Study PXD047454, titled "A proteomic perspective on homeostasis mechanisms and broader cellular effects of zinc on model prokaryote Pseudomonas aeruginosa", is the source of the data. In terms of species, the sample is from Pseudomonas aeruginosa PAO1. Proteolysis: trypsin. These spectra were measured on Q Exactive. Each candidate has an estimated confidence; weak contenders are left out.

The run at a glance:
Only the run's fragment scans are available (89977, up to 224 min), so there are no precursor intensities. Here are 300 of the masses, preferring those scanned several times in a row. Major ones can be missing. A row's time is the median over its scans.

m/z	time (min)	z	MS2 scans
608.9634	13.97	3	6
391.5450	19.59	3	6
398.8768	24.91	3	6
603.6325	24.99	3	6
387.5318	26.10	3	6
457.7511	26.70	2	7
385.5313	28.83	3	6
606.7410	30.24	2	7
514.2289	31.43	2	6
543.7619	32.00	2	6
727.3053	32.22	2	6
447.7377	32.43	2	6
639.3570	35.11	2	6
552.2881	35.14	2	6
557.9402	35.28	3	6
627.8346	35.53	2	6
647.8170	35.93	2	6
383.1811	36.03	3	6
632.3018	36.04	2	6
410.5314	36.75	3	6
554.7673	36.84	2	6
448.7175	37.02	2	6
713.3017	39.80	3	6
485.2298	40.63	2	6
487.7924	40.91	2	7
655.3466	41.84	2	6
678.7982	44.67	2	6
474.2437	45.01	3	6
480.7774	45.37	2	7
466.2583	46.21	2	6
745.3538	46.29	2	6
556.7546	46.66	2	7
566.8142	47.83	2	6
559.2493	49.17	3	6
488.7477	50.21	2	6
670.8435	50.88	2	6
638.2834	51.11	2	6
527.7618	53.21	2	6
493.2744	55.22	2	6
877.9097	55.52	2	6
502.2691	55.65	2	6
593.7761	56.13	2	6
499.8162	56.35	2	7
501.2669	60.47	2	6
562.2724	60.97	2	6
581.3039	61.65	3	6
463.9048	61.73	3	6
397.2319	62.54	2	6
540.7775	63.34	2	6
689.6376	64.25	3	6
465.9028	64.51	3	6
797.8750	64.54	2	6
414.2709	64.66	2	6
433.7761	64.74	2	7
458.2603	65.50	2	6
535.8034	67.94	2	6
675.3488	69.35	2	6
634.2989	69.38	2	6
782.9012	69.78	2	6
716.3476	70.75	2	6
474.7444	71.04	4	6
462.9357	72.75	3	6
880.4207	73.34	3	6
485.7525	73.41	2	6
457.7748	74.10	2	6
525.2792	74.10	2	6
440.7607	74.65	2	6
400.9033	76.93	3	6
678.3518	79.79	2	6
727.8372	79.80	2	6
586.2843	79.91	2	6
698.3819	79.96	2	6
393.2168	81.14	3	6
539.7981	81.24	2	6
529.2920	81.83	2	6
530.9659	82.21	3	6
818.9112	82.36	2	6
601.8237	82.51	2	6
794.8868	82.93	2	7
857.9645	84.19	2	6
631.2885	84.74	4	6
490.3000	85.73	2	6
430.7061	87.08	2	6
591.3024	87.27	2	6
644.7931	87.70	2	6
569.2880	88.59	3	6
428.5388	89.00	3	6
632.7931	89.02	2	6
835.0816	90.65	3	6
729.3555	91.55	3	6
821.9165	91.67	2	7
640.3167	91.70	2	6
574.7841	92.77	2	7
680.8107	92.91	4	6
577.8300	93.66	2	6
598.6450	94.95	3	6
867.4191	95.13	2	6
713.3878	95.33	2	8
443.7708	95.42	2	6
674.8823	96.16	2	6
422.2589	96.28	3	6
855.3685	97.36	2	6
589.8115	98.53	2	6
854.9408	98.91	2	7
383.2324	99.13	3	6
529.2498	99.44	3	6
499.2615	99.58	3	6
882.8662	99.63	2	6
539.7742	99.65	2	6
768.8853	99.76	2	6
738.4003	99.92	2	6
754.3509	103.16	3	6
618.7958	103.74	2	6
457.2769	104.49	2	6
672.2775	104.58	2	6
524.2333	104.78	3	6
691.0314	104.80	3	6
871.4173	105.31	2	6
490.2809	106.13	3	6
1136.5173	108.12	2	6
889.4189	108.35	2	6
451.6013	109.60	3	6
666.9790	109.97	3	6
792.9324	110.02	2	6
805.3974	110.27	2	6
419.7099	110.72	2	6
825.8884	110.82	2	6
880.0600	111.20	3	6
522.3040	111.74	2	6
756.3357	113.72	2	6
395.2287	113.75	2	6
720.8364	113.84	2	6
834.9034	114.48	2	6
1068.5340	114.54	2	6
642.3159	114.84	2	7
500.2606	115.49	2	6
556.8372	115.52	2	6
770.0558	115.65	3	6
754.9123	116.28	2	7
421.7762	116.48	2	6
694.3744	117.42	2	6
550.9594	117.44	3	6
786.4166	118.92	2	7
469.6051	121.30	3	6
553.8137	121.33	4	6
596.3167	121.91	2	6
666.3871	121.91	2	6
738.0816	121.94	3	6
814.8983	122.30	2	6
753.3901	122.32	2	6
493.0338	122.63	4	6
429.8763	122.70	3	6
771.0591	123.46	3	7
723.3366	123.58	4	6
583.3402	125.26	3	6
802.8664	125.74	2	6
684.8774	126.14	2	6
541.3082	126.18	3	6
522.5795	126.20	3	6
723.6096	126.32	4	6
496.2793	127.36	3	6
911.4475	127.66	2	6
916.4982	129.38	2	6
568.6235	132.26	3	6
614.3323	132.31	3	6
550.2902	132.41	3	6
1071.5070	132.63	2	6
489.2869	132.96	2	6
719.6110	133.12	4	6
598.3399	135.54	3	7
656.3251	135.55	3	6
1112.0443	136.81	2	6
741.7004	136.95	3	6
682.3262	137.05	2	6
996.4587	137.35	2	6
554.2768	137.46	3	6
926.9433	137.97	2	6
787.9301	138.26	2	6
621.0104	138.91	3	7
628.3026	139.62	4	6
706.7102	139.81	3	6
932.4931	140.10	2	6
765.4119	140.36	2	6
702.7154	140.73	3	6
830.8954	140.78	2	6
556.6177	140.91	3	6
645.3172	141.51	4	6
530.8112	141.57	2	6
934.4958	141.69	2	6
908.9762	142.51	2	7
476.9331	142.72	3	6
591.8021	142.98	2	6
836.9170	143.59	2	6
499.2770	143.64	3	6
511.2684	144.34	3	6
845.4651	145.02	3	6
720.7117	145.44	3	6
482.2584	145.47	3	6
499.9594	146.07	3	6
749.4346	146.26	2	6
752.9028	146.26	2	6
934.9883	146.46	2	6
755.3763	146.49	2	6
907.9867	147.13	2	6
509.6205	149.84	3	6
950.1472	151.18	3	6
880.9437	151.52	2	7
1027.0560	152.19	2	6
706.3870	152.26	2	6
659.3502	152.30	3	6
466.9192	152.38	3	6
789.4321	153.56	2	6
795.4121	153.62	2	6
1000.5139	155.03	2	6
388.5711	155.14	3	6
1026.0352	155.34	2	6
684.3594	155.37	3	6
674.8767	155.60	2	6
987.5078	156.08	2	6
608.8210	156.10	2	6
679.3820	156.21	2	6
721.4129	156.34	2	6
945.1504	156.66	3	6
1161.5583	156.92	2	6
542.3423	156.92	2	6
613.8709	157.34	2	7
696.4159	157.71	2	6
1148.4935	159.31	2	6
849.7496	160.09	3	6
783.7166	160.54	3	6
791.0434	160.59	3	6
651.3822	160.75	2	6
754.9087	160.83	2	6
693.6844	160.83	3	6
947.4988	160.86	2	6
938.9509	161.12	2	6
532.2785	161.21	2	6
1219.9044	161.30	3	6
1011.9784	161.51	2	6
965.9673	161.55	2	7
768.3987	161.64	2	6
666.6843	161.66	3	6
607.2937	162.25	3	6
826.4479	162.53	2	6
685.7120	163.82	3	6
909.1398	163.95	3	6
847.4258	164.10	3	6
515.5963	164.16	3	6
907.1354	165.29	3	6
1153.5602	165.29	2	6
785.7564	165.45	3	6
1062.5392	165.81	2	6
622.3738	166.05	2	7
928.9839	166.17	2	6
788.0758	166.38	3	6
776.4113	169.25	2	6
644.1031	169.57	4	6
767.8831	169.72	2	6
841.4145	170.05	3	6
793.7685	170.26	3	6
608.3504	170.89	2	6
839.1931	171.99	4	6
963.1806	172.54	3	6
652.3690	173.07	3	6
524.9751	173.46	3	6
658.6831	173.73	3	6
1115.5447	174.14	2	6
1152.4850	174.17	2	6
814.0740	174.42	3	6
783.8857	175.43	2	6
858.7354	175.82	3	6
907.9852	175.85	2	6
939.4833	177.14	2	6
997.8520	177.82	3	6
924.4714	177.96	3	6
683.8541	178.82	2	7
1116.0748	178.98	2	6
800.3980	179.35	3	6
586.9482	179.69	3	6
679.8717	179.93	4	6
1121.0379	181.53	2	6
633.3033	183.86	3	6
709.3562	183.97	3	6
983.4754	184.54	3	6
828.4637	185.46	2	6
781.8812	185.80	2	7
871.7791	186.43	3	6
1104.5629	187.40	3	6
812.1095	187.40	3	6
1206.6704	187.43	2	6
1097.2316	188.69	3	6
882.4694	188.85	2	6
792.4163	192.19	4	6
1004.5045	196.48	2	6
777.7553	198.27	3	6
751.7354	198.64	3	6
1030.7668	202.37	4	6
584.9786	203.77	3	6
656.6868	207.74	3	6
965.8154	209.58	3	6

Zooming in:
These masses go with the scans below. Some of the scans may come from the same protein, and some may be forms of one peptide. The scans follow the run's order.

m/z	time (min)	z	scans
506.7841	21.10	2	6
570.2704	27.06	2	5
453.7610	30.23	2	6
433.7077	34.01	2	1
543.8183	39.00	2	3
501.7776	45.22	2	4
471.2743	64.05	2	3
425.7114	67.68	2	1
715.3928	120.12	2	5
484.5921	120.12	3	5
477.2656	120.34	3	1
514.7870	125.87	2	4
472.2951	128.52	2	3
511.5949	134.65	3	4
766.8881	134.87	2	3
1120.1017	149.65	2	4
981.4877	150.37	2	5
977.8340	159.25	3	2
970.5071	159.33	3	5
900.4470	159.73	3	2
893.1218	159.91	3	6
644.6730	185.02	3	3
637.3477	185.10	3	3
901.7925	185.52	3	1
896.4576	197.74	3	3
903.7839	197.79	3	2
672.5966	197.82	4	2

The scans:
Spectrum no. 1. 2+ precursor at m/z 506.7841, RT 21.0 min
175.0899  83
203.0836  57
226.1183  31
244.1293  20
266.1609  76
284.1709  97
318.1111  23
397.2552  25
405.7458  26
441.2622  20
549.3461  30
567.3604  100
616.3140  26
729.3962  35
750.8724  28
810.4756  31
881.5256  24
Peak annotations: 284.1709 = y2 +HK, 397.2552 = y3 +I, 567.3604 = y5 +GI, 810.4756 = y7 +DK, 405.7458 = y7^2, 881.5256 = y8 +A, 441.2622 = y8^2, 203.0836 = b2 +MA, 318.1111 = b3 +D, 616.3140 = b6 +KGI, 729.3962 = b7 +I, 266.1609 = y2-18, 175.0899 = a2, 244.1293 = int. DK
Top candidate: MADKGIIHK [99%]

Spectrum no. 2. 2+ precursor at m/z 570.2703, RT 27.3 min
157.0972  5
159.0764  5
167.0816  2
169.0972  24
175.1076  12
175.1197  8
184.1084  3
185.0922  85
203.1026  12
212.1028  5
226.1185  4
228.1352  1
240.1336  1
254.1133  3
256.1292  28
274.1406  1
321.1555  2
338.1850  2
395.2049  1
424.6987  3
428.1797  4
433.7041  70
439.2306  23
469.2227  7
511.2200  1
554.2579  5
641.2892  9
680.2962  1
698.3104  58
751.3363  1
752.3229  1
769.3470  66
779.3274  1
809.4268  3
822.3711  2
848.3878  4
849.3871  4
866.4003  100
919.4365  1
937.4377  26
Peak annotations: 175.1197 = y1 +R, 338.1850 = y2 +Y, 439.2306 = y3 +T, 554.2579 = y4 +D, 641.2892 = y5 +S, 698.3104 = y6 +G, 769.3470 = y7 +A, 866.4003 = y8 +P, 433.7041 = y8^2, 937.4377 = y9 +A, 469.2227 = y9^2, 203.1026 = b2 +TT, 274.1406 = b3 +A, 321.1555 = y2-17, 680.2962 = y6-18, 751.3363 = y7-18, 752.3229 = y7-17, 848.3878 = y8-18, 424.6987 = y8-18^2, 185.0922 = b2-18, 256.1292 = b3-18, 175.1076 = a2, 169.0972 = int. AP, 226.1185 = int. PAG, 240.1336 = int. APA, 428.1797 = int. PAGSD
Top candidate: TTAPAGSDTYR [99%]

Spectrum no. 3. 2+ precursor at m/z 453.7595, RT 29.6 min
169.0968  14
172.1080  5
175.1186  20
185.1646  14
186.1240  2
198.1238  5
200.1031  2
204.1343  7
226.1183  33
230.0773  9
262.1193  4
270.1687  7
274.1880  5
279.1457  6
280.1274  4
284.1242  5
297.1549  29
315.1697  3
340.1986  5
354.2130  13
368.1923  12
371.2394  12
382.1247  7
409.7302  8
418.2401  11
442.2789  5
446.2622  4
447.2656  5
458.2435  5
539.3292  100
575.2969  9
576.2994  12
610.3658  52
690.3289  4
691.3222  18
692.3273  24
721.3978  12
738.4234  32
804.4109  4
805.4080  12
Peak annotations: 175.1186 = y1 +R, 274.1880 = y2 +V, 371.2394 = y3 +P, 442.2789 = y4 +A, 539.3292 = y5 +P, 270.1687 = y5^2, 610.3658 = y6 +A, 738.4234 = y7 +Q, 418.2401 = y8^2 +P, 169.0968 = b2 +AP, 297.1549 = b3 +Q, 368.1923 = b4 +A, 354.2130 = y3-17, 721.3978 = y7-17, 409.7302 = y8-17^2, 279.1457 = b3-18, 280.1274 = b3-17, 340.1986 = a4, 172.1080 = int. QA-28, 198.1238 = int. PQ-28, 200.1031 = int. QA, 226.1183 = int. PQ
Top candidate: APQAPAPVR [99%]

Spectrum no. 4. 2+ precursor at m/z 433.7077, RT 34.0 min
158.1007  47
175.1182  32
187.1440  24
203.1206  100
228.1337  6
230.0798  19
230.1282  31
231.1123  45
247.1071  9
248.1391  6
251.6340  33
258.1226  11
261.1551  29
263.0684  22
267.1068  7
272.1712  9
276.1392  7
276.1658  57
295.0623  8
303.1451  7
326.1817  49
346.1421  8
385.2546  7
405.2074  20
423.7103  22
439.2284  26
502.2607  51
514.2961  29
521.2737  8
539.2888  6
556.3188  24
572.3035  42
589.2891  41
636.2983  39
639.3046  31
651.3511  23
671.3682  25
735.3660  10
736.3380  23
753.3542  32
Peak annotations: 261.1551 = y2 +NK, 521.2737 = y4 +M(+15.99)L, 636.2983 = y5 +D, 735.3660 = y6 +V, 231.1123 = b2 +MV, 346.1421 = b3 +D, 572.3035 = y5-64, 671.3682 = y6-64, 203.1206 = a2
Top candidate: MVDM(+15.99)LNK [98%]

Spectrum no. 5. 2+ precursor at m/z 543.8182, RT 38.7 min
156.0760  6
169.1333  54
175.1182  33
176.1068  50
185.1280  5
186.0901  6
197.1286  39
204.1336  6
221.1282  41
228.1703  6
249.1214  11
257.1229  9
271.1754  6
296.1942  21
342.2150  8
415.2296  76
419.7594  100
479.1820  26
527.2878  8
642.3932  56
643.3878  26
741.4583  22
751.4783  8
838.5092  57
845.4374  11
Peak annotations: 204.1336 = y2 +GK, 415.2296 = y4 +PN, 642.3932 = y6 +VK, 741.4583 = y7 +V, 838.5092 = y8 +P, 419.7594 = y8^2, 249.1214 = b2 +FT, 221.1282 = a2, 169.1333 = int. PV-28, 197.1286 = int. PV, 228.1703 = int. VK, 296.1942 = int. PVV
Top candidate: FTPVVKPNGK [99%]

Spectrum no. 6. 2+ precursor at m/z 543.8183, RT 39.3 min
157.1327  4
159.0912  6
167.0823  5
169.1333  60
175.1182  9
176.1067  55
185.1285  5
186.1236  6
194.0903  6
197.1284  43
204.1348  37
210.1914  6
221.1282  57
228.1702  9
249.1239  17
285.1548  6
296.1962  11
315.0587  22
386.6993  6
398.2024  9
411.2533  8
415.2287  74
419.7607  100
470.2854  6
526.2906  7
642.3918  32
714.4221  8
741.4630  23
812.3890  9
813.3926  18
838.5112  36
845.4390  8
The same precursor as scan 5. Recurring here: scan 5's b2, y2, y4, y6, y7, y8 and y8^2.
Peak annotations: 204.1348 = y2 +GK, 415.2287 = y4 +PN, 642.3918 = y6 +VK, 741.4630 = y7 +V, 838.5112 = y8 +P, 419.7607 = y8^2, 470.2854 = y9^2 +T, 249.1239 = b2 +FT, 186.1236 = y2-18, 398.2024 = y4-17, 411.2533 = y8-17^2, 221.1282 = a2, 169.1333 = int. PV-28, 197.1284 = int. PV, 228.1702 = int. VK, 296.1962 = int. PVV
Top candidate: FTPVVKPNGK [99%]

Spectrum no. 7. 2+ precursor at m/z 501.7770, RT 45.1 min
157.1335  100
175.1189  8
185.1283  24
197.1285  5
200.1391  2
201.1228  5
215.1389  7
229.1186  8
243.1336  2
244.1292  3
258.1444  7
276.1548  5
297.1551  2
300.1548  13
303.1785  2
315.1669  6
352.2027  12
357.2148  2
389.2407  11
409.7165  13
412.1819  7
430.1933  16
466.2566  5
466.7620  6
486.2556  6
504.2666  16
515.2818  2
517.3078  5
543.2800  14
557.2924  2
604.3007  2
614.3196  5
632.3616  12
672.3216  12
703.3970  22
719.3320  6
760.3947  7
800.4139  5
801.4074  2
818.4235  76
Peak annotations: 276.1548 = y2 +EK, 389.2407 = y3 +L, 504.2666 = y4 +D, 632.3616 = y5 +K, 703.3970 = y6 +A, 352.2027 = y6^2, 818.4235 = y7 +D, 409.7165 = y7^2, 466.2566 = y8^2 +I, 185.1283 = b2 +AI, 300.1548 = b3 +D, 614.3196 = b6 +AKD, 258.1444 = y2-18, 486.2556 = y4-18, 800.4139 = y7-18, 157.1335 = a2, 200.1391 = int. AK, 201.1228 = int. ID-28, 215.1389 = int. LE-28, 229.1186 = int. ID, 243.1336 = int. LE, 244.1292 = int. KD, 315.1669 = int. DAK, 357.2148 = int. KDL, 430.1933 = int. DAKD
Top candidate: AIDAKDLEK [99%]

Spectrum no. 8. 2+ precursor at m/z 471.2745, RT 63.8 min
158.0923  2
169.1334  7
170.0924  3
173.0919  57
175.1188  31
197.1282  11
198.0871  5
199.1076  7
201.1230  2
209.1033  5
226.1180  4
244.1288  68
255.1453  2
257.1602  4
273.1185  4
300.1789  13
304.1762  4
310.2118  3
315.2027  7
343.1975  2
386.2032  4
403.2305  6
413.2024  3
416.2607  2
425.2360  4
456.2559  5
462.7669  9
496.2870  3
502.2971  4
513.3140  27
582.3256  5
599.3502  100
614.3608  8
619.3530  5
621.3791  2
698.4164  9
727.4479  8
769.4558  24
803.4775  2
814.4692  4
Peak annotations: 175.1188 = y1 +R, 403.2305 = y3 +ID, 502.2971 = y4 +V, 599.3502 = y5 +P, 300.1789 = y5^2, 698.4164 = y6 +V, 769.4558 = y7 +A, 173.0919 = b2 +TA, 244.1288 = b3 +A, 343.1975 = b4 +V, 158.0923 = y1-17, 273.1185 = y2-17, 386.2032 = y3-17, 582.3256 = y5-17, 226.1180 = b3-18, 315.2027 = a4, 169.1334 = int. VP-28, 197.1282 = int. VP, 310.2118 = int. PVI, 425.2360 = int. PVID
Top candidate: TAAVPVIDR [99%]

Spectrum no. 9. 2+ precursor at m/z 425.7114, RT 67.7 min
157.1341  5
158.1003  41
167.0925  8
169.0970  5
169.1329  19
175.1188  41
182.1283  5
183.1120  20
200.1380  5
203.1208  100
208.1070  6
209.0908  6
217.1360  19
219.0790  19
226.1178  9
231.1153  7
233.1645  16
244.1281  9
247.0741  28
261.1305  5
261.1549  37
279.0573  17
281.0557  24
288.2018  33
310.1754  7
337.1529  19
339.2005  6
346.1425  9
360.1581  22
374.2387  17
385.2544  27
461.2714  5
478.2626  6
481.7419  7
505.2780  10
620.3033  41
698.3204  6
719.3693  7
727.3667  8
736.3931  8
Relative to scan 4, this peptide measures about 15.99 Da lighter. The peaks in common include scan 4's b2, b3 and y2. Moved by the same mass: scan 4's y4 to 505.2780, y5 to 620.3033, y6 to 719.3693.
Peak annotations: 261.1549 = y2 +NK, 374.2387 = y3 +L, 505.2780 = y4 +M, 620.3033 = y5 +D, 719.3693 = y6 +V, 231.1153 = b2 +MV, 346.1425 = b3 +D, 244.1281 = y2-17, 203.1208 = a2, 360.1581 = int. DML
Top candidate: MVDMLNK [99%]

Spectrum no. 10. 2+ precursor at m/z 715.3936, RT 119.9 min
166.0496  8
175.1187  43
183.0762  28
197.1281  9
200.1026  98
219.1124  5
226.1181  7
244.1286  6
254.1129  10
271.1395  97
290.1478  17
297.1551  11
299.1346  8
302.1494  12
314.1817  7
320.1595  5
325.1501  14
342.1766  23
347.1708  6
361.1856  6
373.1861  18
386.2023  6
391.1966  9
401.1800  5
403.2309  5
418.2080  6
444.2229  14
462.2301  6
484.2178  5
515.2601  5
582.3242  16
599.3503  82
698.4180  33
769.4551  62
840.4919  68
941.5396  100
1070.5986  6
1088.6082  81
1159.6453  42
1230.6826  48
Against scan 8, this peptide measures about 488.24 Da heavier. The peaks in common include that scan's y1, y3, y5, y6 and y7.
Peak annotations: 175.1187 = y1 +R, 290.1478 = y2 +D, 403.2309 = y3 +I, 599.3503 = y5 +PV, 698.4180 = y6 +V, 769.4551 = y7 +A, 840.4919 = y8 +A, 941.5396 = y9 +T, 1088.6082 = y10 +F, 1159.6453 = y11 +A, 1230.6826 = y12 +A, 200.1026 = b2 +AQ, 271.1395 = b3 +A, 342.1766 = b4 +A, 386.2023 = y3-17, 582.3242 = y5-17, 1070.5986 = y10-18, 183.0762 = b2-17, 254.1129 = b3-17, 325.1501 = b4-17, 314.1817 = a4, 197.1281 = int. VP, 219.1124 = int. AF, 226.1181 = int. TAA-18, 244.1286 = int. TAA, 302.1494 = int. AFT-18, 320.1595 = int. AFT, 391.1966 = int. AAFT, 418.2080 = int. QAAF
Top candidate: AQAAFTAAVPVIDR [99%]

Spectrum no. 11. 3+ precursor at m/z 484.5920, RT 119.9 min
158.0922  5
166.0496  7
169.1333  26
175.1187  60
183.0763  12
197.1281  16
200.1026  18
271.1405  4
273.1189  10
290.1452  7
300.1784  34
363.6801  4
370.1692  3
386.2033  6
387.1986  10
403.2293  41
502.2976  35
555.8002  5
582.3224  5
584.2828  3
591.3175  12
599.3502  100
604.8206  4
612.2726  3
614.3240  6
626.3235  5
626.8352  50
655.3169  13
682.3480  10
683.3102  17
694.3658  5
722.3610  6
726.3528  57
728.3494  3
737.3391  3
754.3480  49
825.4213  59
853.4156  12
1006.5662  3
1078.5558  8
Peak annotations: no ion series assigned
Top candidate: no peptide assigned

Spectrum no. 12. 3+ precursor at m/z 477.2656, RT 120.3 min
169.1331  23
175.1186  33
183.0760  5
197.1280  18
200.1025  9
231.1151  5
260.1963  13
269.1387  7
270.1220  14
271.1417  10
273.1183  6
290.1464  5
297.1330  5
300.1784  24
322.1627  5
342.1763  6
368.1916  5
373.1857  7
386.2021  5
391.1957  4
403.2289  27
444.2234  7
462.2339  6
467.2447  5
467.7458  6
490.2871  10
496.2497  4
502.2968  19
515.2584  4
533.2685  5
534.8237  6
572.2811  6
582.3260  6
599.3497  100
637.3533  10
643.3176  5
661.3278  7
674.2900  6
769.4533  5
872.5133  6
The same neutral mass as scan 10, at another charge and at about the same time. Recurring here: scan 10's b2, b3, b4, y1, y2, y3, y5 and y7.
Peak annotations: 175.1186 = y1 +R, 290.1464 = y2 +D, 403.2289 = y3 +I, 502.2968 = y4 +V, 599.3497 = y5 +P, 300.1784 = y5^2, 769.4533 = y7 +AV, 200.1025 = b2 +AQ, 271.1417 = b3 +A, 342.1763 = b4 +A, 661.3278 = b7 +FTA, 273.1183 = y2-17, 386.2021 = y3-17, 582.3260 = y5-17, 183.0760 = b2-17, 572.2811 = b6-18, 643.3176 = b7-18, 169.1331 = int. VP-28, 197.1280 = int. VP, 391.1957 = int. AAFT
Top candidate: AQAAFTAAVPVIDR [99%]

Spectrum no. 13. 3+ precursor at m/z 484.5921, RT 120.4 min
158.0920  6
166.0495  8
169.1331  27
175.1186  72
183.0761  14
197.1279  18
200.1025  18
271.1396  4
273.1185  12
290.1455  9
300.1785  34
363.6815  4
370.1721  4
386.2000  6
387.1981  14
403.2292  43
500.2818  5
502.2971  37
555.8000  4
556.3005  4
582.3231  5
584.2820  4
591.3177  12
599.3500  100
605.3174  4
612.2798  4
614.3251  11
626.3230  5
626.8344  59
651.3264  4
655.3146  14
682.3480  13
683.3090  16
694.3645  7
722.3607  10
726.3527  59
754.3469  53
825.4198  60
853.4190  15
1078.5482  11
Peak annotations: no ion series assigned
Top candidate: unidentified

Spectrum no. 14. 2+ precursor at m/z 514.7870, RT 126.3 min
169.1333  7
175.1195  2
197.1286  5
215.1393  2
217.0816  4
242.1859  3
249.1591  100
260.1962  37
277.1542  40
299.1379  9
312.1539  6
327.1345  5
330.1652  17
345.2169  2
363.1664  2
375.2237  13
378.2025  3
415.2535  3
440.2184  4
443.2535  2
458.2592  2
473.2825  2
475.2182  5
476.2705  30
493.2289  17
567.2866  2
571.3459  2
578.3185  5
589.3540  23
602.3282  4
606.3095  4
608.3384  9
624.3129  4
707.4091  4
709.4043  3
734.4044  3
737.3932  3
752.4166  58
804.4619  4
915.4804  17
Peak annotations: 260.1962 = y2 +LK, 375.2237 = y3 +D, 476.2705 = y4 +T, 589.3540 = y5 +L, 752.4166 = y6 +Y, 915.4804 = y7 +Y, 277.1542 = b2 +LY, 440.2184 = b3 +Y, 242.1859 = y2-18, 458.2592 = y4-18, 571.3459 = y5-18, 734.4044 = y6-18, 249.1591 = a2, 197.1286 = int. LT-18, 215.1393 = int. LT, 217.0816 = int. TD, 299.1379 = int. YY-28, 312.1539 = int. LTD-18, 327.1345 = int. YY, 330.1652 = int. LTD, 378.2025 = int. YLT, 493.2289 = int. YLTD
Top candidate: LYYLTDLK [99%]
Another precursor seems to contribute: GGTTHLGLPVFNTVK, 3+, precursor 514.29. Ions: 567.2866 = b6, 608.3384 = y5, 624.3129 = b7, 707.4091 = y6, 737.3932 = b8, 804.4619 = y7

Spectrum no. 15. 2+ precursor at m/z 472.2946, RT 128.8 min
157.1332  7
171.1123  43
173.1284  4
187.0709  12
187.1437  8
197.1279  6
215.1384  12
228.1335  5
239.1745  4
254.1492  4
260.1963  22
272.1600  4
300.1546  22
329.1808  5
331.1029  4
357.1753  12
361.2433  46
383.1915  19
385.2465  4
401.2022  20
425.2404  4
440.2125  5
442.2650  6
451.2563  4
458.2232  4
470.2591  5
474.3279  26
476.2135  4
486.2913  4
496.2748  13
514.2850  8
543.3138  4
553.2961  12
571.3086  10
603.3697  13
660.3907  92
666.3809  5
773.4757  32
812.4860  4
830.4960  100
Peak annotations: 260.1963 = y2 +LK, 361.2433 = y3 +T, 474.3279 = y4 +I, 603.3697 = y5 +E, 660.3907 = y6 +G, 773.4757 = y7 +L, 830.4960 = y8 +G, 171.1123 = b2 +LG, 470.2591 = b5 +LGE, 812.4860 = y8-18, 666.3809 = b7-18, 442.2650 = a5, 187.0709 = int. GE, 187.1437 = int. IT-28, 197.1279 = int. IT-18, 215.1384 = int. IT, 228.1335 = int. GLG, 300.1546 = int. LGE, 357.1753 = int. GLGE, 401.2022 = int. GEIT
Top candidate: LGLGEITLK [99%]

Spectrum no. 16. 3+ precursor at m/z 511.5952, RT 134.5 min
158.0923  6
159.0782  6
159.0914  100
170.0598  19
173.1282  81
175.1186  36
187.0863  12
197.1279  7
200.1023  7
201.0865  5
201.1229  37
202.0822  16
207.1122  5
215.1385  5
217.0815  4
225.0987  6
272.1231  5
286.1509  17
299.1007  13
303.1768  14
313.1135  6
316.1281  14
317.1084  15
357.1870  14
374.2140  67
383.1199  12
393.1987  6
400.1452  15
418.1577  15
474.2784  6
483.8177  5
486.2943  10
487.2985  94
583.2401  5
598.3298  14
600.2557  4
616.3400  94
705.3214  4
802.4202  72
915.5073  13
Peak annotations: 175.1186 = y1 +R, 303.1768 = y2 +Q, 374.2140 = y3 +A, 487.2985 = y4 +I, 616.3400 = y5 +E, 802.4202 = y6 +W, 915.5073 = y7 +L, 201.1229 = b2 +TV, 158.0923 = y1-17, 286.1509 = y2-17, 357.1870 = y3-17, 598.3298 = y5-18, 393.1987 = y6-17^2, 600.2557 = b6-18, 173.1282 = a2, 197.1279 = int. TL-18, 200.1023 = int. AQ, 202.0822 = int. SN, 215.1385 = int. TL, 217.0815 = int. DT, 299.1007 = int. SND-18, 316.1281 = int. WE, 317.1084 = int. SND, 418.1577 = int. SNDT, 159.0914 = imm W
Top candidate: TVSNDTLWEIAQR [99%]

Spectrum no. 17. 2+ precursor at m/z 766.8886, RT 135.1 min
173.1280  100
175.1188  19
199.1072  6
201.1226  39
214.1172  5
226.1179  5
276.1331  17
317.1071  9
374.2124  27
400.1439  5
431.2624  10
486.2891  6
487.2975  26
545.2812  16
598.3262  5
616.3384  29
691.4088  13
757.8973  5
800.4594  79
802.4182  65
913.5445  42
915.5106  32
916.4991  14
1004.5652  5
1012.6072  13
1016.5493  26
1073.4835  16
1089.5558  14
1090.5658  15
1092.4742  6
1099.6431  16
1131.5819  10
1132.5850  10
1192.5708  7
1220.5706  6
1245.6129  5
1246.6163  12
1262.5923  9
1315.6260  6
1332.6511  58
The same neutral mass as scan 16, at another charge. Recurring here: that scan's b2, y1, y3, y4, y5, y6 and y7.
Peak annotations: 175.1188 = y1 +R, 374.2124 = y3 +AQ, 487.2975 = y4 +I, 616.3384 = y5 +E, 802.4182 = y6 +W, 915.5106 = y7 +L, 1016.5493 = y8 +T, 1131.5819 = y9 +D, 1245.6129 = y10 +N, 1332.6511 = y11 +S, 201.1226 = b2 +TV, 598.3262 = y5-18, 1315.6260 = y11-17, 173.1280 = a2, 317.1071 = int. SND, 1132.5850 = y9 13C
Top candidate: TVSNDTLWEIAQR [99%]
Another precursor seems to contribute: SAFQSVIPVSTGLAR, 2+, precursor 766.92. Ions: 800.4594 = y8, 913.5445 = y9, 1012.6072 = y10, 1099.6431 = y11

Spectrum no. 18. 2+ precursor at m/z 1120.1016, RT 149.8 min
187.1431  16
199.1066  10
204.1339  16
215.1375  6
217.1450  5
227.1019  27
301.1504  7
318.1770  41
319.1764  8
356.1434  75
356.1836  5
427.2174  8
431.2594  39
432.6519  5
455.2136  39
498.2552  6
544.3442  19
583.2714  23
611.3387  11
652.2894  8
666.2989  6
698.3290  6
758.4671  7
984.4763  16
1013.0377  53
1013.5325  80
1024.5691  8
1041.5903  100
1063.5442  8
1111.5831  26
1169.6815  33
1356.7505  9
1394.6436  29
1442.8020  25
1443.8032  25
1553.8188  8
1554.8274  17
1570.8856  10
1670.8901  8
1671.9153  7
Peak annotations: 204.1339 = y2 +GK, 318.1770 = y3 +N, 431.2594 = y4 +L, 544.3442 = y5 +L, 758.4671 = y7 +TL, 1041.5903 = y10 +PGE, 1169.6815 = y11 +K, 1442.8020 = y13 +SW, 1570.8856 = y14 +Q, 1013.0377 = y18^2, 1063.5442 = y19^2 +T, 215.1375 = b2 +IT, 301.1504 = y3-17, 1024.5691 = y10-17, 1553.8188 = y14-17, 187.1431 = a2, 1111.5831 = parent-17^2, 199.1066 = int. TP, 227.1019 = int. PE, 356.1434 = int. PEE, 455.2136 = int. PEEV, 498.2552 = int. PGETL, 583.2714 = int. PEEVQ, 611.3387 = int. PGETLL, 1013.5325 = y18^2 13C, 1443.8032 = y13 13C
Top candidate: ITPEEVQSWKPGETLLLNGK [99%]

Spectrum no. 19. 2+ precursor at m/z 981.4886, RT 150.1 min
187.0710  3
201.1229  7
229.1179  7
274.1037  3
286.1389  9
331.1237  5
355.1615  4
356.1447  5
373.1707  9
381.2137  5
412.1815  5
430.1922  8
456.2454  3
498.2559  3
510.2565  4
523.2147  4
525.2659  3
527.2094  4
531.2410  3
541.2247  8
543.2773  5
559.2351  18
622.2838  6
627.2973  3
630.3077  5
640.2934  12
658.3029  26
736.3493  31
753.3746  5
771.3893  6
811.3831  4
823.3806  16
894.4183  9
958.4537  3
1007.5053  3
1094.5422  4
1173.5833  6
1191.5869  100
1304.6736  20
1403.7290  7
Peak annotations: 381.2137 = y3 +FSK, 510.2565 = y4 +E, 736.3493 = y6 +PE, 823.3806 = y7 +S, 894.4183 = y8 +A, 1007.5053 = y9 +L, 1094.5422 = y10 +S, 1191.5869 = y11 +P, 1304.6736 = y12 +I, 1403.7290 = y13 +V, 229.1179 = b2 +DL, 286.1389 = b3 +G, 373.1707 = b4 +S, 430.1922 = b5 +G, 559.2351 = b6 +E, 658.3029 = b7 +V, 771.3893 = b8 +I, 1173.5833 = y11-18, 355.1615 = b4-18, 412.1815 = b5-18, 541.2247 = b6-18, 640.2934 = b7-18, 753.3746 = b8-18, 201.1229 = a2, 531.2410 = a6, 630.3077 = a7, 187.0710 = int. GE, 274.1037 = int. SGE, 331.1237 = int. GSGE, 356.1447 = int. PEE, 456.2454 = int. PSLAS
Top candidate: DLGSGEVIPSLASPEEFSK [99%]

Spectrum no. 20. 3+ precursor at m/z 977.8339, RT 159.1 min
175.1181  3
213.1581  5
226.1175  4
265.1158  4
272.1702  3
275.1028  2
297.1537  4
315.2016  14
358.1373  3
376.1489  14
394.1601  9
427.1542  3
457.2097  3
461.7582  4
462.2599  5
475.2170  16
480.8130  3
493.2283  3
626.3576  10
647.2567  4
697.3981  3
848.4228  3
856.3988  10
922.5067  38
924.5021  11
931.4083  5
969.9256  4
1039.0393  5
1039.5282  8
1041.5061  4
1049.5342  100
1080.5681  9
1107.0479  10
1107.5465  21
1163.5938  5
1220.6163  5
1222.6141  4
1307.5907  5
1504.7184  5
Peak annotations: 175.1181 = y1 +R, 272.1702 = y2 +P, 626.3576 = y6, 697.3981 = y7 +A, 922.5067 = y9 +PQ, 461.7582 = y9^2, 1080.5681 = y11 +SA, 1107.0479 = y22^2, 394.1601 = b3 +EYT, 493.2283 = b4 +V, 856.3988 = b7 +LLD(+21.98), 1163.5938 = b10 +PPL, 275.1028 = b2-18, 376.1489 = b3-18, 475.2170 = b4-18, 265.1158 = a2, 297.1537 = int. PQA, 462.2599 = y9^2 13C, 1107.5465 = y22^2 13C
Top candidate: EYTVLLDPPLYSPQAAASAPQAPVSAPR, carrying a sodium ion in place of a proton (+21.982 Da) at an undetermined site [40%]

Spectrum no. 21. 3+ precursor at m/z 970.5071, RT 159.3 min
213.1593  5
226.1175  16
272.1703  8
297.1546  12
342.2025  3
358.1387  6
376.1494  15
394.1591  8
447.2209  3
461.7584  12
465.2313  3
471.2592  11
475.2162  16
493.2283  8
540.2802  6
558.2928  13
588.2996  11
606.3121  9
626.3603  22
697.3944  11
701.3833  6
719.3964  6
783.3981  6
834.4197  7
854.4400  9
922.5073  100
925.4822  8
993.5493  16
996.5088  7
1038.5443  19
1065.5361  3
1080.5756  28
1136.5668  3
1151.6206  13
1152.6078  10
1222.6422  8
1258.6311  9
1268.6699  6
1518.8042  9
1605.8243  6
Peak annotations: 272.1703 = y2 +PR, 626.3603 = y6, 697.3944 = y7 +A, 922.5073 = y9 +PQ, 461.7584 = y9^2, 993.5493 = y10 +A, 1080.5756 = y11 +S, 1151.6206 = y12 +A, 1222.6422 = y13 +A, 1518.8042 = y16 +PQA, 1605.8243 = y17 +S, 1038.5443 = y21^2, 1152.6078 = y23^2 +LD, 394.1591 = b3 +EYT, 493.2283 = b4 +V, 606.3121 = b5 +L, 719.3964 = b6 +L, 834.4197 = b7 +D, 376.1494 = b3-18, 475.2162 = b4-18, 588.2996 = b5-18, 701.3833 = b6-18, 465.2313 = a4, 213.1593 = int. VL, 226.1175 = int. PQ, 297.1546 = int. PQA, 342.2025 = int. LLD, 471.2592 = int. PPLY, 558.2928 = int. PPLYS
Top candidate: EYTVLLDPPLYSPQAAASAPQAPVSAPR [99%]

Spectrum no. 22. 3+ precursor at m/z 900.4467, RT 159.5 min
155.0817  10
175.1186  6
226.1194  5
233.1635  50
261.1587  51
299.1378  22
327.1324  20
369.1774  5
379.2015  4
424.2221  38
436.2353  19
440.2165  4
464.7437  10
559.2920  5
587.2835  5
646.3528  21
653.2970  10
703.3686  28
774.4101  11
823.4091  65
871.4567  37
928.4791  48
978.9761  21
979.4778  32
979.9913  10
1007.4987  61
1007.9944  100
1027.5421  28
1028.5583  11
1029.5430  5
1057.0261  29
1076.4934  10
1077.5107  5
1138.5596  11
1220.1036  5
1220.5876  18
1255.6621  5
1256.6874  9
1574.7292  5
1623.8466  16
Peak annotations: 175.1186 = y1 +R, 646.3528 = y6, 703.3686 = y7 +G, 774.4101 = y8 +A, 871.4567 = y9 +P, 436.2353 = y9^2, 928.4791 = y10 +G, 464.7437 = y10^2, 1027.5421 = y11 +V, 1255.6621 = y13 +EV, 1623.8466 = y17, 978.9761 = y20^2 +PVD(+21.98), 1007.4987 = y21^2 +G, 1057.0261 = y22^2 +V, 1138.5596 = y23^2 +Y, 1220.1036 = y24^2 +Y, 261.1587 = b2 +FI, 424.2221 = b3 +Y, 587.2835 = b4 +Y, 1076.4934 = b9, 379.2015 = y8-17^2, 233.1635 = a2, 559.2920 = a4, 155.0817 = int. GP, 226.1194 = int. GPA, 299.1378 = int. YY-28, 327.1324 = int. YY, 369.1774 = int. PVGD, 440.2165 = int. IYY, 979.4778 = y20^2 13C, 1007.9944 = y21^2 13C
Top candidate: FIYYVGPVDPVGDEVVGPAGPTTATR + a sodium ion in place of a proton (+21.982 Da) (site open) [90%]

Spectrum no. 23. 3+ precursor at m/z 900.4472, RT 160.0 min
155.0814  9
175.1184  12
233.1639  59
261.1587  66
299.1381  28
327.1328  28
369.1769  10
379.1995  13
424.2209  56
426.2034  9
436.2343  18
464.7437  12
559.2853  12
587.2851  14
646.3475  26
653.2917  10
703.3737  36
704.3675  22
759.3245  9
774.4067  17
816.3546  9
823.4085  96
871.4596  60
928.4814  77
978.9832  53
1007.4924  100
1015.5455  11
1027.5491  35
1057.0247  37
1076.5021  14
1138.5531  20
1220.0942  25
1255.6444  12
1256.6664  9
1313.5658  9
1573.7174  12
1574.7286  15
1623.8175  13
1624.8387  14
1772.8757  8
Same precursor as scan 22 and at about the same time. The peaks in common include scan 22's y10^2, y11, y17, y20^2, y21^2, y22^2, y23^2 and y24^2.
Peak annotations: 175.1184 = y1 +R, 646.3475 = y6, 703.3737 = y7 +G, 774.4067 = y8 +A, 871.4596 = y9 +P, 436.2343 = y9^2, 928.4814 = y10 +G, 464.7437 = y10^2, 1027.5491 = y11 +V, 1623.8175 = y17, 978.9832 = y20^2 +PVD(+21.98), 1007.4924 = y21^2 +G, 1057.0247 = y22^2 +V, 1138.5531 = y23^2 +Y, 1220.0942 = y24^2 +Y, 261.1587 = b2 +FI, 424.2209 = b3 +Y, 587.2851 = b4 +Y, 1076.5021 = b9, 1573.7174 = b14, 233.1639 = a2, 559.2853 = a4, 155.0814 = int. GP, 299.1381 = int. YY-28, 327.1328 = int. YY, 369.1769 = int. PVGD, 426.2034 = int. YYV, 1574.7286 = b14 13C
Top candidate: FIYYVGPVDPVGDEVVGPAGPTTATR and a sodium ion in place of a proton (+21.982 Da), position not fixed by the fragments [90%]

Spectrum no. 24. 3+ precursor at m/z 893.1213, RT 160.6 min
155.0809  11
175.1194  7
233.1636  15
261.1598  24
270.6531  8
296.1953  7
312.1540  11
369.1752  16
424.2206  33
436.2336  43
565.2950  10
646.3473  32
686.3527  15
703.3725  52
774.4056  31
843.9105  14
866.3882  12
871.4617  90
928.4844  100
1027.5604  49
Against scan 22, the neutral mass is about 21.98 Da lighter. Recurring here: scan 22's y1, y6, y7, y8, y9, y9^2, y10 and y11.
Peak annotations: 175.1194 = y1 +R, 646.3473 = y6, 703.3725 = y7 +G, 774.4056 = y8 +A, 871.4617 = y9 +P, 436.2336 = y9^2, 928.4844 = y10 +G, 1027.5604 = y11 +V, 261.1598 = b2 +FI, 424.2206 = b3 +Y, 686.3527 = b5 +YV, 233.1636 = a2, 155.0809 = int. GP, 312.1540 = int. PVD, 369.1752 = int. GPVD, 565.2950 = int. PVDPVG
Top candidate: FIYYVGPVDPVGDEVVGPAGPTTATR [90%]

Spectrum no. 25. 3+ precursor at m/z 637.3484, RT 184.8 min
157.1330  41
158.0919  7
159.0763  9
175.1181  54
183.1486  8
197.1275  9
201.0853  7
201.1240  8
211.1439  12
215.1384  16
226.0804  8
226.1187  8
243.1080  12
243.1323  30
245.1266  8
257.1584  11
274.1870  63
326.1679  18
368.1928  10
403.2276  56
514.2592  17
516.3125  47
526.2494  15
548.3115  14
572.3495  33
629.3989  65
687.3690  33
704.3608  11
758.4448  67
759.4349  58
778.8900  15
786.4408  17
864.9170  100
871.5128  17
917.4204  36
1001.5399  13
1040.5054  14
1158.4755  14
Peak annotations: 175.1181 = y1 +R, 274.1870 = y2 +V, 403.2276 = y3 +E, 516.3125 = y4 +L, 629.3989 = y5 +L, 758.4448 = y6 +E, 871.5128 = y7 +I, 159.0763 = b2 +SA, 514.2592 = b5 +LNQ, 158.0919 = y1-17, 257.1584 = y2-17, 368.1928 = b4-18, 183.1486 = int. PL-28, 201.0853 = int. AE, 211.1439 = int. PL, 215.1384 = int. EI-28, 226.1187 = int. QP, 243.1080 = int. NQ, 243.1323 = int. EI, 326.1679 = int. PLD, 526.2494 = int. PLDAE
Top candidate: SALNQPLDAEIELLEVR [99%]

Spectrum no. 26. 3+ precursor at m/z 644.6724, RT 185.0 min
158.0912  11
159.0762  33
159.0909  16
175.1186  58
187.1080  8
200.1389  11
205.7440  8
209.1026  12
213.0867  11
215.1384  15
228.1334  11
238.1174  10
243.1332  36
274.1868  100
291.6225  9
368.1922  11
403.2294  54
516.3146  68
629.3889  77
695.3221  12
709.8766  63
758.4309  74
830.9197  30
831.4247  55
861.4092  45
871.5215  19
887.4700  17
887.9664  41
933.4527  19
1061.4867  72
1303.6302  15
Compared with scan 25, the neutral mass is about 21.97 Da heavier. Shared peaks include that scan's b2, y1, y2, y3, y4 and y7.
Peak annotations: 175.1186 = y1 +R, 274.1868 = y2 +V, 403.2294 = y3 +E, 516.3146 = y4 +L, 871.5215 = y7 +IEL, 709.8766 = y12^2, 830.9197 = y14^2 +NQ, 887.4700 = y15^2 +L, 159.0762 = b2 +SA, 861.4092 = b8, 1061.4867 = b10 +AE, 158.0912 = y1-17, 368.1922 = b4-18, 200.1389 = int. LN-28, 215.1384 = int. EI-28, 228.1334 = int. LN, 243.1332 = int. EI, 831.4247 = y14^2 13C
Top candidate: SALNQPLDAEIELLEVR with a sodium ion in place of a proton (+21.982 Da); the site is not settled [90%]

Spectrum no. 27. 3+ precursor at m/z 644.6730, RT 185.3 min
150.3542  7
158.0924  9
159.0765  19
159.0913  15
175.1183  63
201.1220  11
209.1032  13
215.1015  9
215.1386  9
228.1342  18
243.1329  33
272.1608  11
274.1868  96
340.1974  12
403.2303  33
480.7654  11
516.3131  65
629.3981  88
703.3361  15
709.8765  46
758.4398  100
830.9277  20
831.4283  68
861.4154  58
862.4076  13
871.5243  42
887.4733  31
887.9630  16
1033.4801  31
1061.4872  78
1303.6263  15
The same precursor as scan 26 and at about the same time. Shared peaks include scan 26's y1, y2, y3, y4, y7, y12^2, y14^2 and y15^2.
Peak annotations: 175.1183 = y1 +R, 274.1868 = y2 +V, 403.2303 = y3 +E, 516.3131 = y4 +L, 629.3981 = y5 +L, 758.4398 = y6 +E, 871.5243 = y7 +I, 709.8765 = y12^2, 830.9277 = y14^2 +NQ, 887.4733 = y15^2 +L, 159.0765 = b2 +SA, 272.1608 = b3 +L, 861.4154 = b8, 1061.4872 = b10 +AE, 1303.6263 = b12 +IE, 158.0924 = y1-17, 215.1386 = int. EI-28, 228.1342 = int. LN, 243.1329 = int. EI
Top candidate: SALNQPLDAEIELLEVR plus a sodium ion in place of a proton (+21.982 Da), site not determined [90%]

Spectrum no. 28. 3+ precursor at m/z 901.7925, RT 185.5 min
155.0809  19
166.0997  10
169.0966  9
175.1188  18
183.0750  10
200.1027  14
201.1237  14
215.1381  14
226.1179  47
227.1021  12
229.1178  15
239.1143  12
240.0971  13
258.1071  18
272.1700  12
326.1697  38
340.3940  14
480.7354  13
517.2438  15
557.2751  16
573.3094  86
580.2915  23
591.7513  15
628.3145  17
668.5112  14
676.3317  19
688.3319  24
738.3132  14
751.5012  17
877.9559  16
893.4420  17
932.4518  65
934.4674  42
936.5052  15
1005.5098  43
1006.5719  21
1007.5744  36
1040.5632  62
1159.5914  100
Peak annotations: 175.1188 = y1 +R, 573.3094 = y5, 688.3319 = y6 +D, 934.4674 = y8 +FV, 1005.5098 = y9 +A, 1159.5914 = y11 +PG, 580.2915 = y11^2, 628.3145 = y12-18^2, 169.0966 = b2-18, 226.1179 = int. PGA, 557.2751 = int. PQAM(+15.99)L
Top candidate: VSVPQAM(+15.99)LAFQELNPGAFVDGNINR [90%]

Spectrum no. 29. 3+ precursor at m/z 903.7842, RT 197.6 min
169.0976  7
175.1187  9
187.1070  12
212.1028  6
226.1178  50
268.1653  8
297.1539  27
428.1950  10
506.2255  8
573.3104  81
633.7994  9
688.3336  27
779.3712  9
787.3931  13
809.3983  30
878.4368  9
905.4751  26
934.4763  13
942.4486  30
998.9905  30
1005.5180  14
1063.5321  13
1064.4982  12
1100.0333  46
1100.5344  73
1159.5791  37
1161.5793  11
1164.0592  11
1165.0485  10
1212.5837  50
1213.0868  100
Against scan 28, the neutral mass is about 5.98 Da heavier. The peaks in common include scan 28's y1, y5, y6, y8, y9 and y11.
Peak annotations: 175.1187 = y1 +R, 573.3104 = y5, 688.3336 = y6 +D, 787.3931 = y7 +V, 934.4763 = y8 +F, 1005.5180 = y9 +A, 1159.5791 = y11 +PG, 942.4486 = y17^2, 998.9905 = y18^2 +L, 1064.4982 = y19^2 +M, 1100.0333 = y20^2 +A, 1164.0592 = y21^2 +Q, 1212.5837 = y22^2 +P, 187.1070 = b2 +VS, 169.0976 = b2-18, 268.1653 = b3-18, 212.1028 = int. NP, 226.1178 = int. PQ, 297.1539 = int. PQA, 428.1950 = int. PQAM, 1100.5344 = y20^2 13C, 1213.0868 = y22^2 13C
Top candidate: VSVPQAMLAFQELNPGAFVDGNINR plus a sodium ion in place of a proton (+21.982 Da), site not determined [90%]

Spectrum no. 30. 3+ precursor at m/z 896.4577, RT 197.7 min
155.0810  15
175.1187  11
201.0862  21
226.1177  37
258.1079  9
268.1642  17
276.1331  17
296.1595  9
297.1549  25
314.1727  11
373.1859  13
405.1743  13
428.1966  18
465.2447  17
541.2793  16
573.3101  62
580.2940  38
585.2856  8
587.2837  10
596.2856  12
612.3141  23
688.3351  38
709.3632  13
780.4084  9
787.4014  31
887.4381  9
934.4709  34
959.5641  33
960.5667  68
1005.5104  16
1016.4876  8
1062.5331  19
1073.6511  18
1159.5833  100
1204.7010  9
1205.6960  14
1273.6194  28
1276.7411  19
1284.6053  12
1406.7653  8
Relative to scan 28, the neutral mass is about 16.00 Da lighter. Shared peaks include scan 28's y1, y5, y6, y8, y9, y11 and y11^2.
Peak annotations: 175.1187 = y1 +R, 573.3101 = y5, 688.3351 = y6 +D, 787.4014 = y7 +V, 934.4709 = y8 +F, 1005.5104 = y9 +A, 1062.5331 = y10 +G, 1159.5833 = y11 +P, 580.2940 = y11^2, 1273.6194 = y12 +N, 887.4381 = y16-17^2, 268.1642 = b3-18, 155.0810 = int. PG, 226.1177 = int. PQ, 258.1079 = int. QE, 276.1331 = int. FQ, 297.1549 = int. PQA, 373.1859 = int. PGAF, 405.1743 = int. FQE, 428.1966 = int. PQAM, 541.2793 = int. PQAML, 587.2837 = int. PGAFVD, 612.3141 = int. PQAMLA
Top candidate: VSVPQAMLAFQELNPGAFVDGNINR [90%]

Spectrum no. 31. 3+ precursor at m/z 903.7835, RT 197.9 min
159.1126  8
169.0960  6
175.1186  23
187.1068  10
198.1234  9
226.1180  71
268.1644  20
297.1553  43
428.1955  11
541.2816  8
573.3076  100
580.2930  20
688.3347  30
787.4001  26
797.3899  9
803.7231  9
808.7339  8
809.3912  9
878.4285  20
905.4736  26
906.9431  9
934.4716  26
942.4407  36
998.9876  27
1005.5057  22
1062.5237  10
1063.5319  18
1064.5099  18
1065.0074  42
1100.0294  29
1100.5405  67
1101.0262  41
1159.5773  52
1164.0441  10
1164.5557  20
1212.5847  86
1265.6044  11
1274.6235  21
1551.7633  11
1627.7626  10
The same precursor as scan 29 and at about the same time. The peaks in common include scan 29's y8, y9, y11, y17^2, y18^2, y19^2, y20^2 and y22^2.
Peak annotations: 175.1186 = y1 +R, 573.3076 = y5, 688.3347 = y6 +D, 787.4001 = y7 +V, 934.4716 = y8 +F, 1005.5057 = y9 +A, 1062.5237 = y10 +G, 1159.5773 = y11 +P, 580.2930 = y11^2, 942.4407 = y17^2, 998.9876 = y18^2 +L, 1064.5099 = y19^2 +M, 1100.0294 = y20^2 +A, 1212.5847 = y22^2 +PQ, 187.1068 = b2 +VS, 169.0960 = b2-18, 268.1644 = b3-18, 159.1126 = a2, 198.1234 = int. PQ-28, 226.1180 = int. PQ, 297.1553 = int. PQA, 428.1955 = int. PQAM, 1065.0074 = y19^2 13C, 1100.5405 = y20^2 13C
Top candidate: VSVPQAMLAFQELNPGAFVDGNINR and a sodium ion in place of a proton (+21.982 Da), position not fixed by the fragments [90%]

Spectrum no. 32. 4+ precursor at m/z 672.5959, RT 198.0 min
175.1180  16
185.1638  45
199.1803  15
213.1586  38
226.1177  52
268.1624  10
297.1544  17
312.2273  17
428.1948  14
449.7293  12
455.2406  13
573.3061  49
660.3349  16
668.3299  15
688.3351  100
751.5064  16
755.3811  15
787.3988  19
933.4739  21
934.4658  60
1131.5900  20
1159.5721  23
The same neutral mass as scan 30, in a different charge state and at about the same time. Shared peaks include that scan's y1, y5, y6, y7, y8 and y11.
Peak annotations: 175.1180 = y1 +R, 573.3061 = y5, 688.3351 = y6 +D, 787.3988 = y7 +V, 934.4658 = y8 +F, 1159.5721 = y11 +PGA, 268.1624 = b3-18, 668.3299 = parent-17^4, 226.1177 = int. PQ, 297.1544 = int. PQA, 428.1948 = int. PQAM
Top candidate: VSVPQAMLAFQELNPGAFVDGNINR [90%]

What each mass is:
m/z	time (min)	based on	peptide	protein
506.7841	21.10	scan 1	MADKGIIHK	rpsT
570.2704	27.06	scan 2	TTAPAGSDTYR	fimV
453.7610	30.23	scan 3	APQAPAPVR	fimV
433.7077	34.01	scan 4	MVDM(+15.99)LNK	Fumarate hydratase class I (Q9HW68)
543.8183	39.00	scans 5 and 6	FTPVVKPNGK	fimV
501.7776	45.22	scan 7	AIDAKDLEK	rpsT
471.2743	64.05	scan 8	TAAVPVIDR	rpsT
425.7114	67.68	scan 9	MVDMLNK	Fumarate hydratase class I (Q9HW68)
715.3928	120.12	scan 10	AQAAFTAAVPVIDR	rpsT
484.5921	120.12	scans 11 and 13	no label	-
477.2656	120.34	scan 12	AQAAFTAAVPVIDR	rpsT
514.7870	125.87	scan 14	LYYLTDLK	fimV
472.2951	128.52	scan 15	LGLGEITLK	fimV
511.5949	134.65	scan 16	TVSNDTLWEIAQR	fimV
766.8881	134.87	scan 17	TVSNDTLWEIAQR	fimV
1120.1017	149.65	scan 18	ITPEEVQSWKPGETLLLNGK	Fumarate hydratase class I (Q9HW68)
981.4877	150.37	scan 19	DLGSGEVIPSLASPEEFSK	fimV
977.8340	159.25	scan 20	EYTVLLDPPLYSPQAAASAPQAPVSAPR with a sodium ion in place of a proton (+21.982 Da); the site is not settled (only a guess)	fimV, if the peptide is right
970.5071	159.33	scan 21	EYTVLLDPPLYSPQAAASAPQAPVSAPR	fimV
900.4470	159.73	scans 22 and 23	FIYYVGPVDPVGDEVVGPAGPTTATR, carrying a sodium ion in place of a proton (+21.982 Da) at an undetermined site	Fumarate hydratase class I (Q9HW68)
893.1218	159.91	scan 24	FIYYVGPVDPVGDEVVGPAGPTTATR	Fumarate hydratase class I (Q9HW68)
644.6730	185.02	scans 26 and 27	SALNQPLDAEIELLEVR, carrying a sodium ion in place of a proton (+21.982 Da) at an undetermined site	fimV
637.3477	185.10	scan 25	SALNQPLDAEIELLEVR	fimV
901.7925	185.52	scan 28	VSVPQAM(+15.99)LAFQELNPGAFVDGNINR	fimV
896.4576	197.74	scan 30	VSVPQAMLAFQELNPGAFVDGNINR	fimV
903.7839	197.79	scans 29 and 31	VSVPQAMLAFQELNPGAFVDGNINR with a sodium ion in place of a proton (+21.982 Da) (unlocalised)	fimV
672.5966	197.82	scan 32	VSVPQAMLAFQELNPGAFVDGNINR	fimV

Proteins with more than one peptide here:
- Scans 1, 7, 8, 10 and 12: 4 peptides of Small ribosomal subunit protein bS20 (rpsT, Q9HVM1). These scans cover residues 38-69 of its 91 residues.
- Scans 2, 3, 5, 6, 14, 15, 16, 17, 19, 21, 25, 26, 27, 28, 29, 30, 31 and 32: 10 peptides of Motility hub protein FimV (fimV, Q9HZA6). These scans cover residues 25-69, 75-92, 124-151, 158-190 and 196-220 of its 919 residues. Scan 20 may belong here too.
- Scans 4, 9, 18, 22, 23 and 24: 3 peptides of Fumarate hydratase class I (PA4333, Q9HW68). These scans cover residues 322-341, 353-359 and 371-396 of its 507 residues.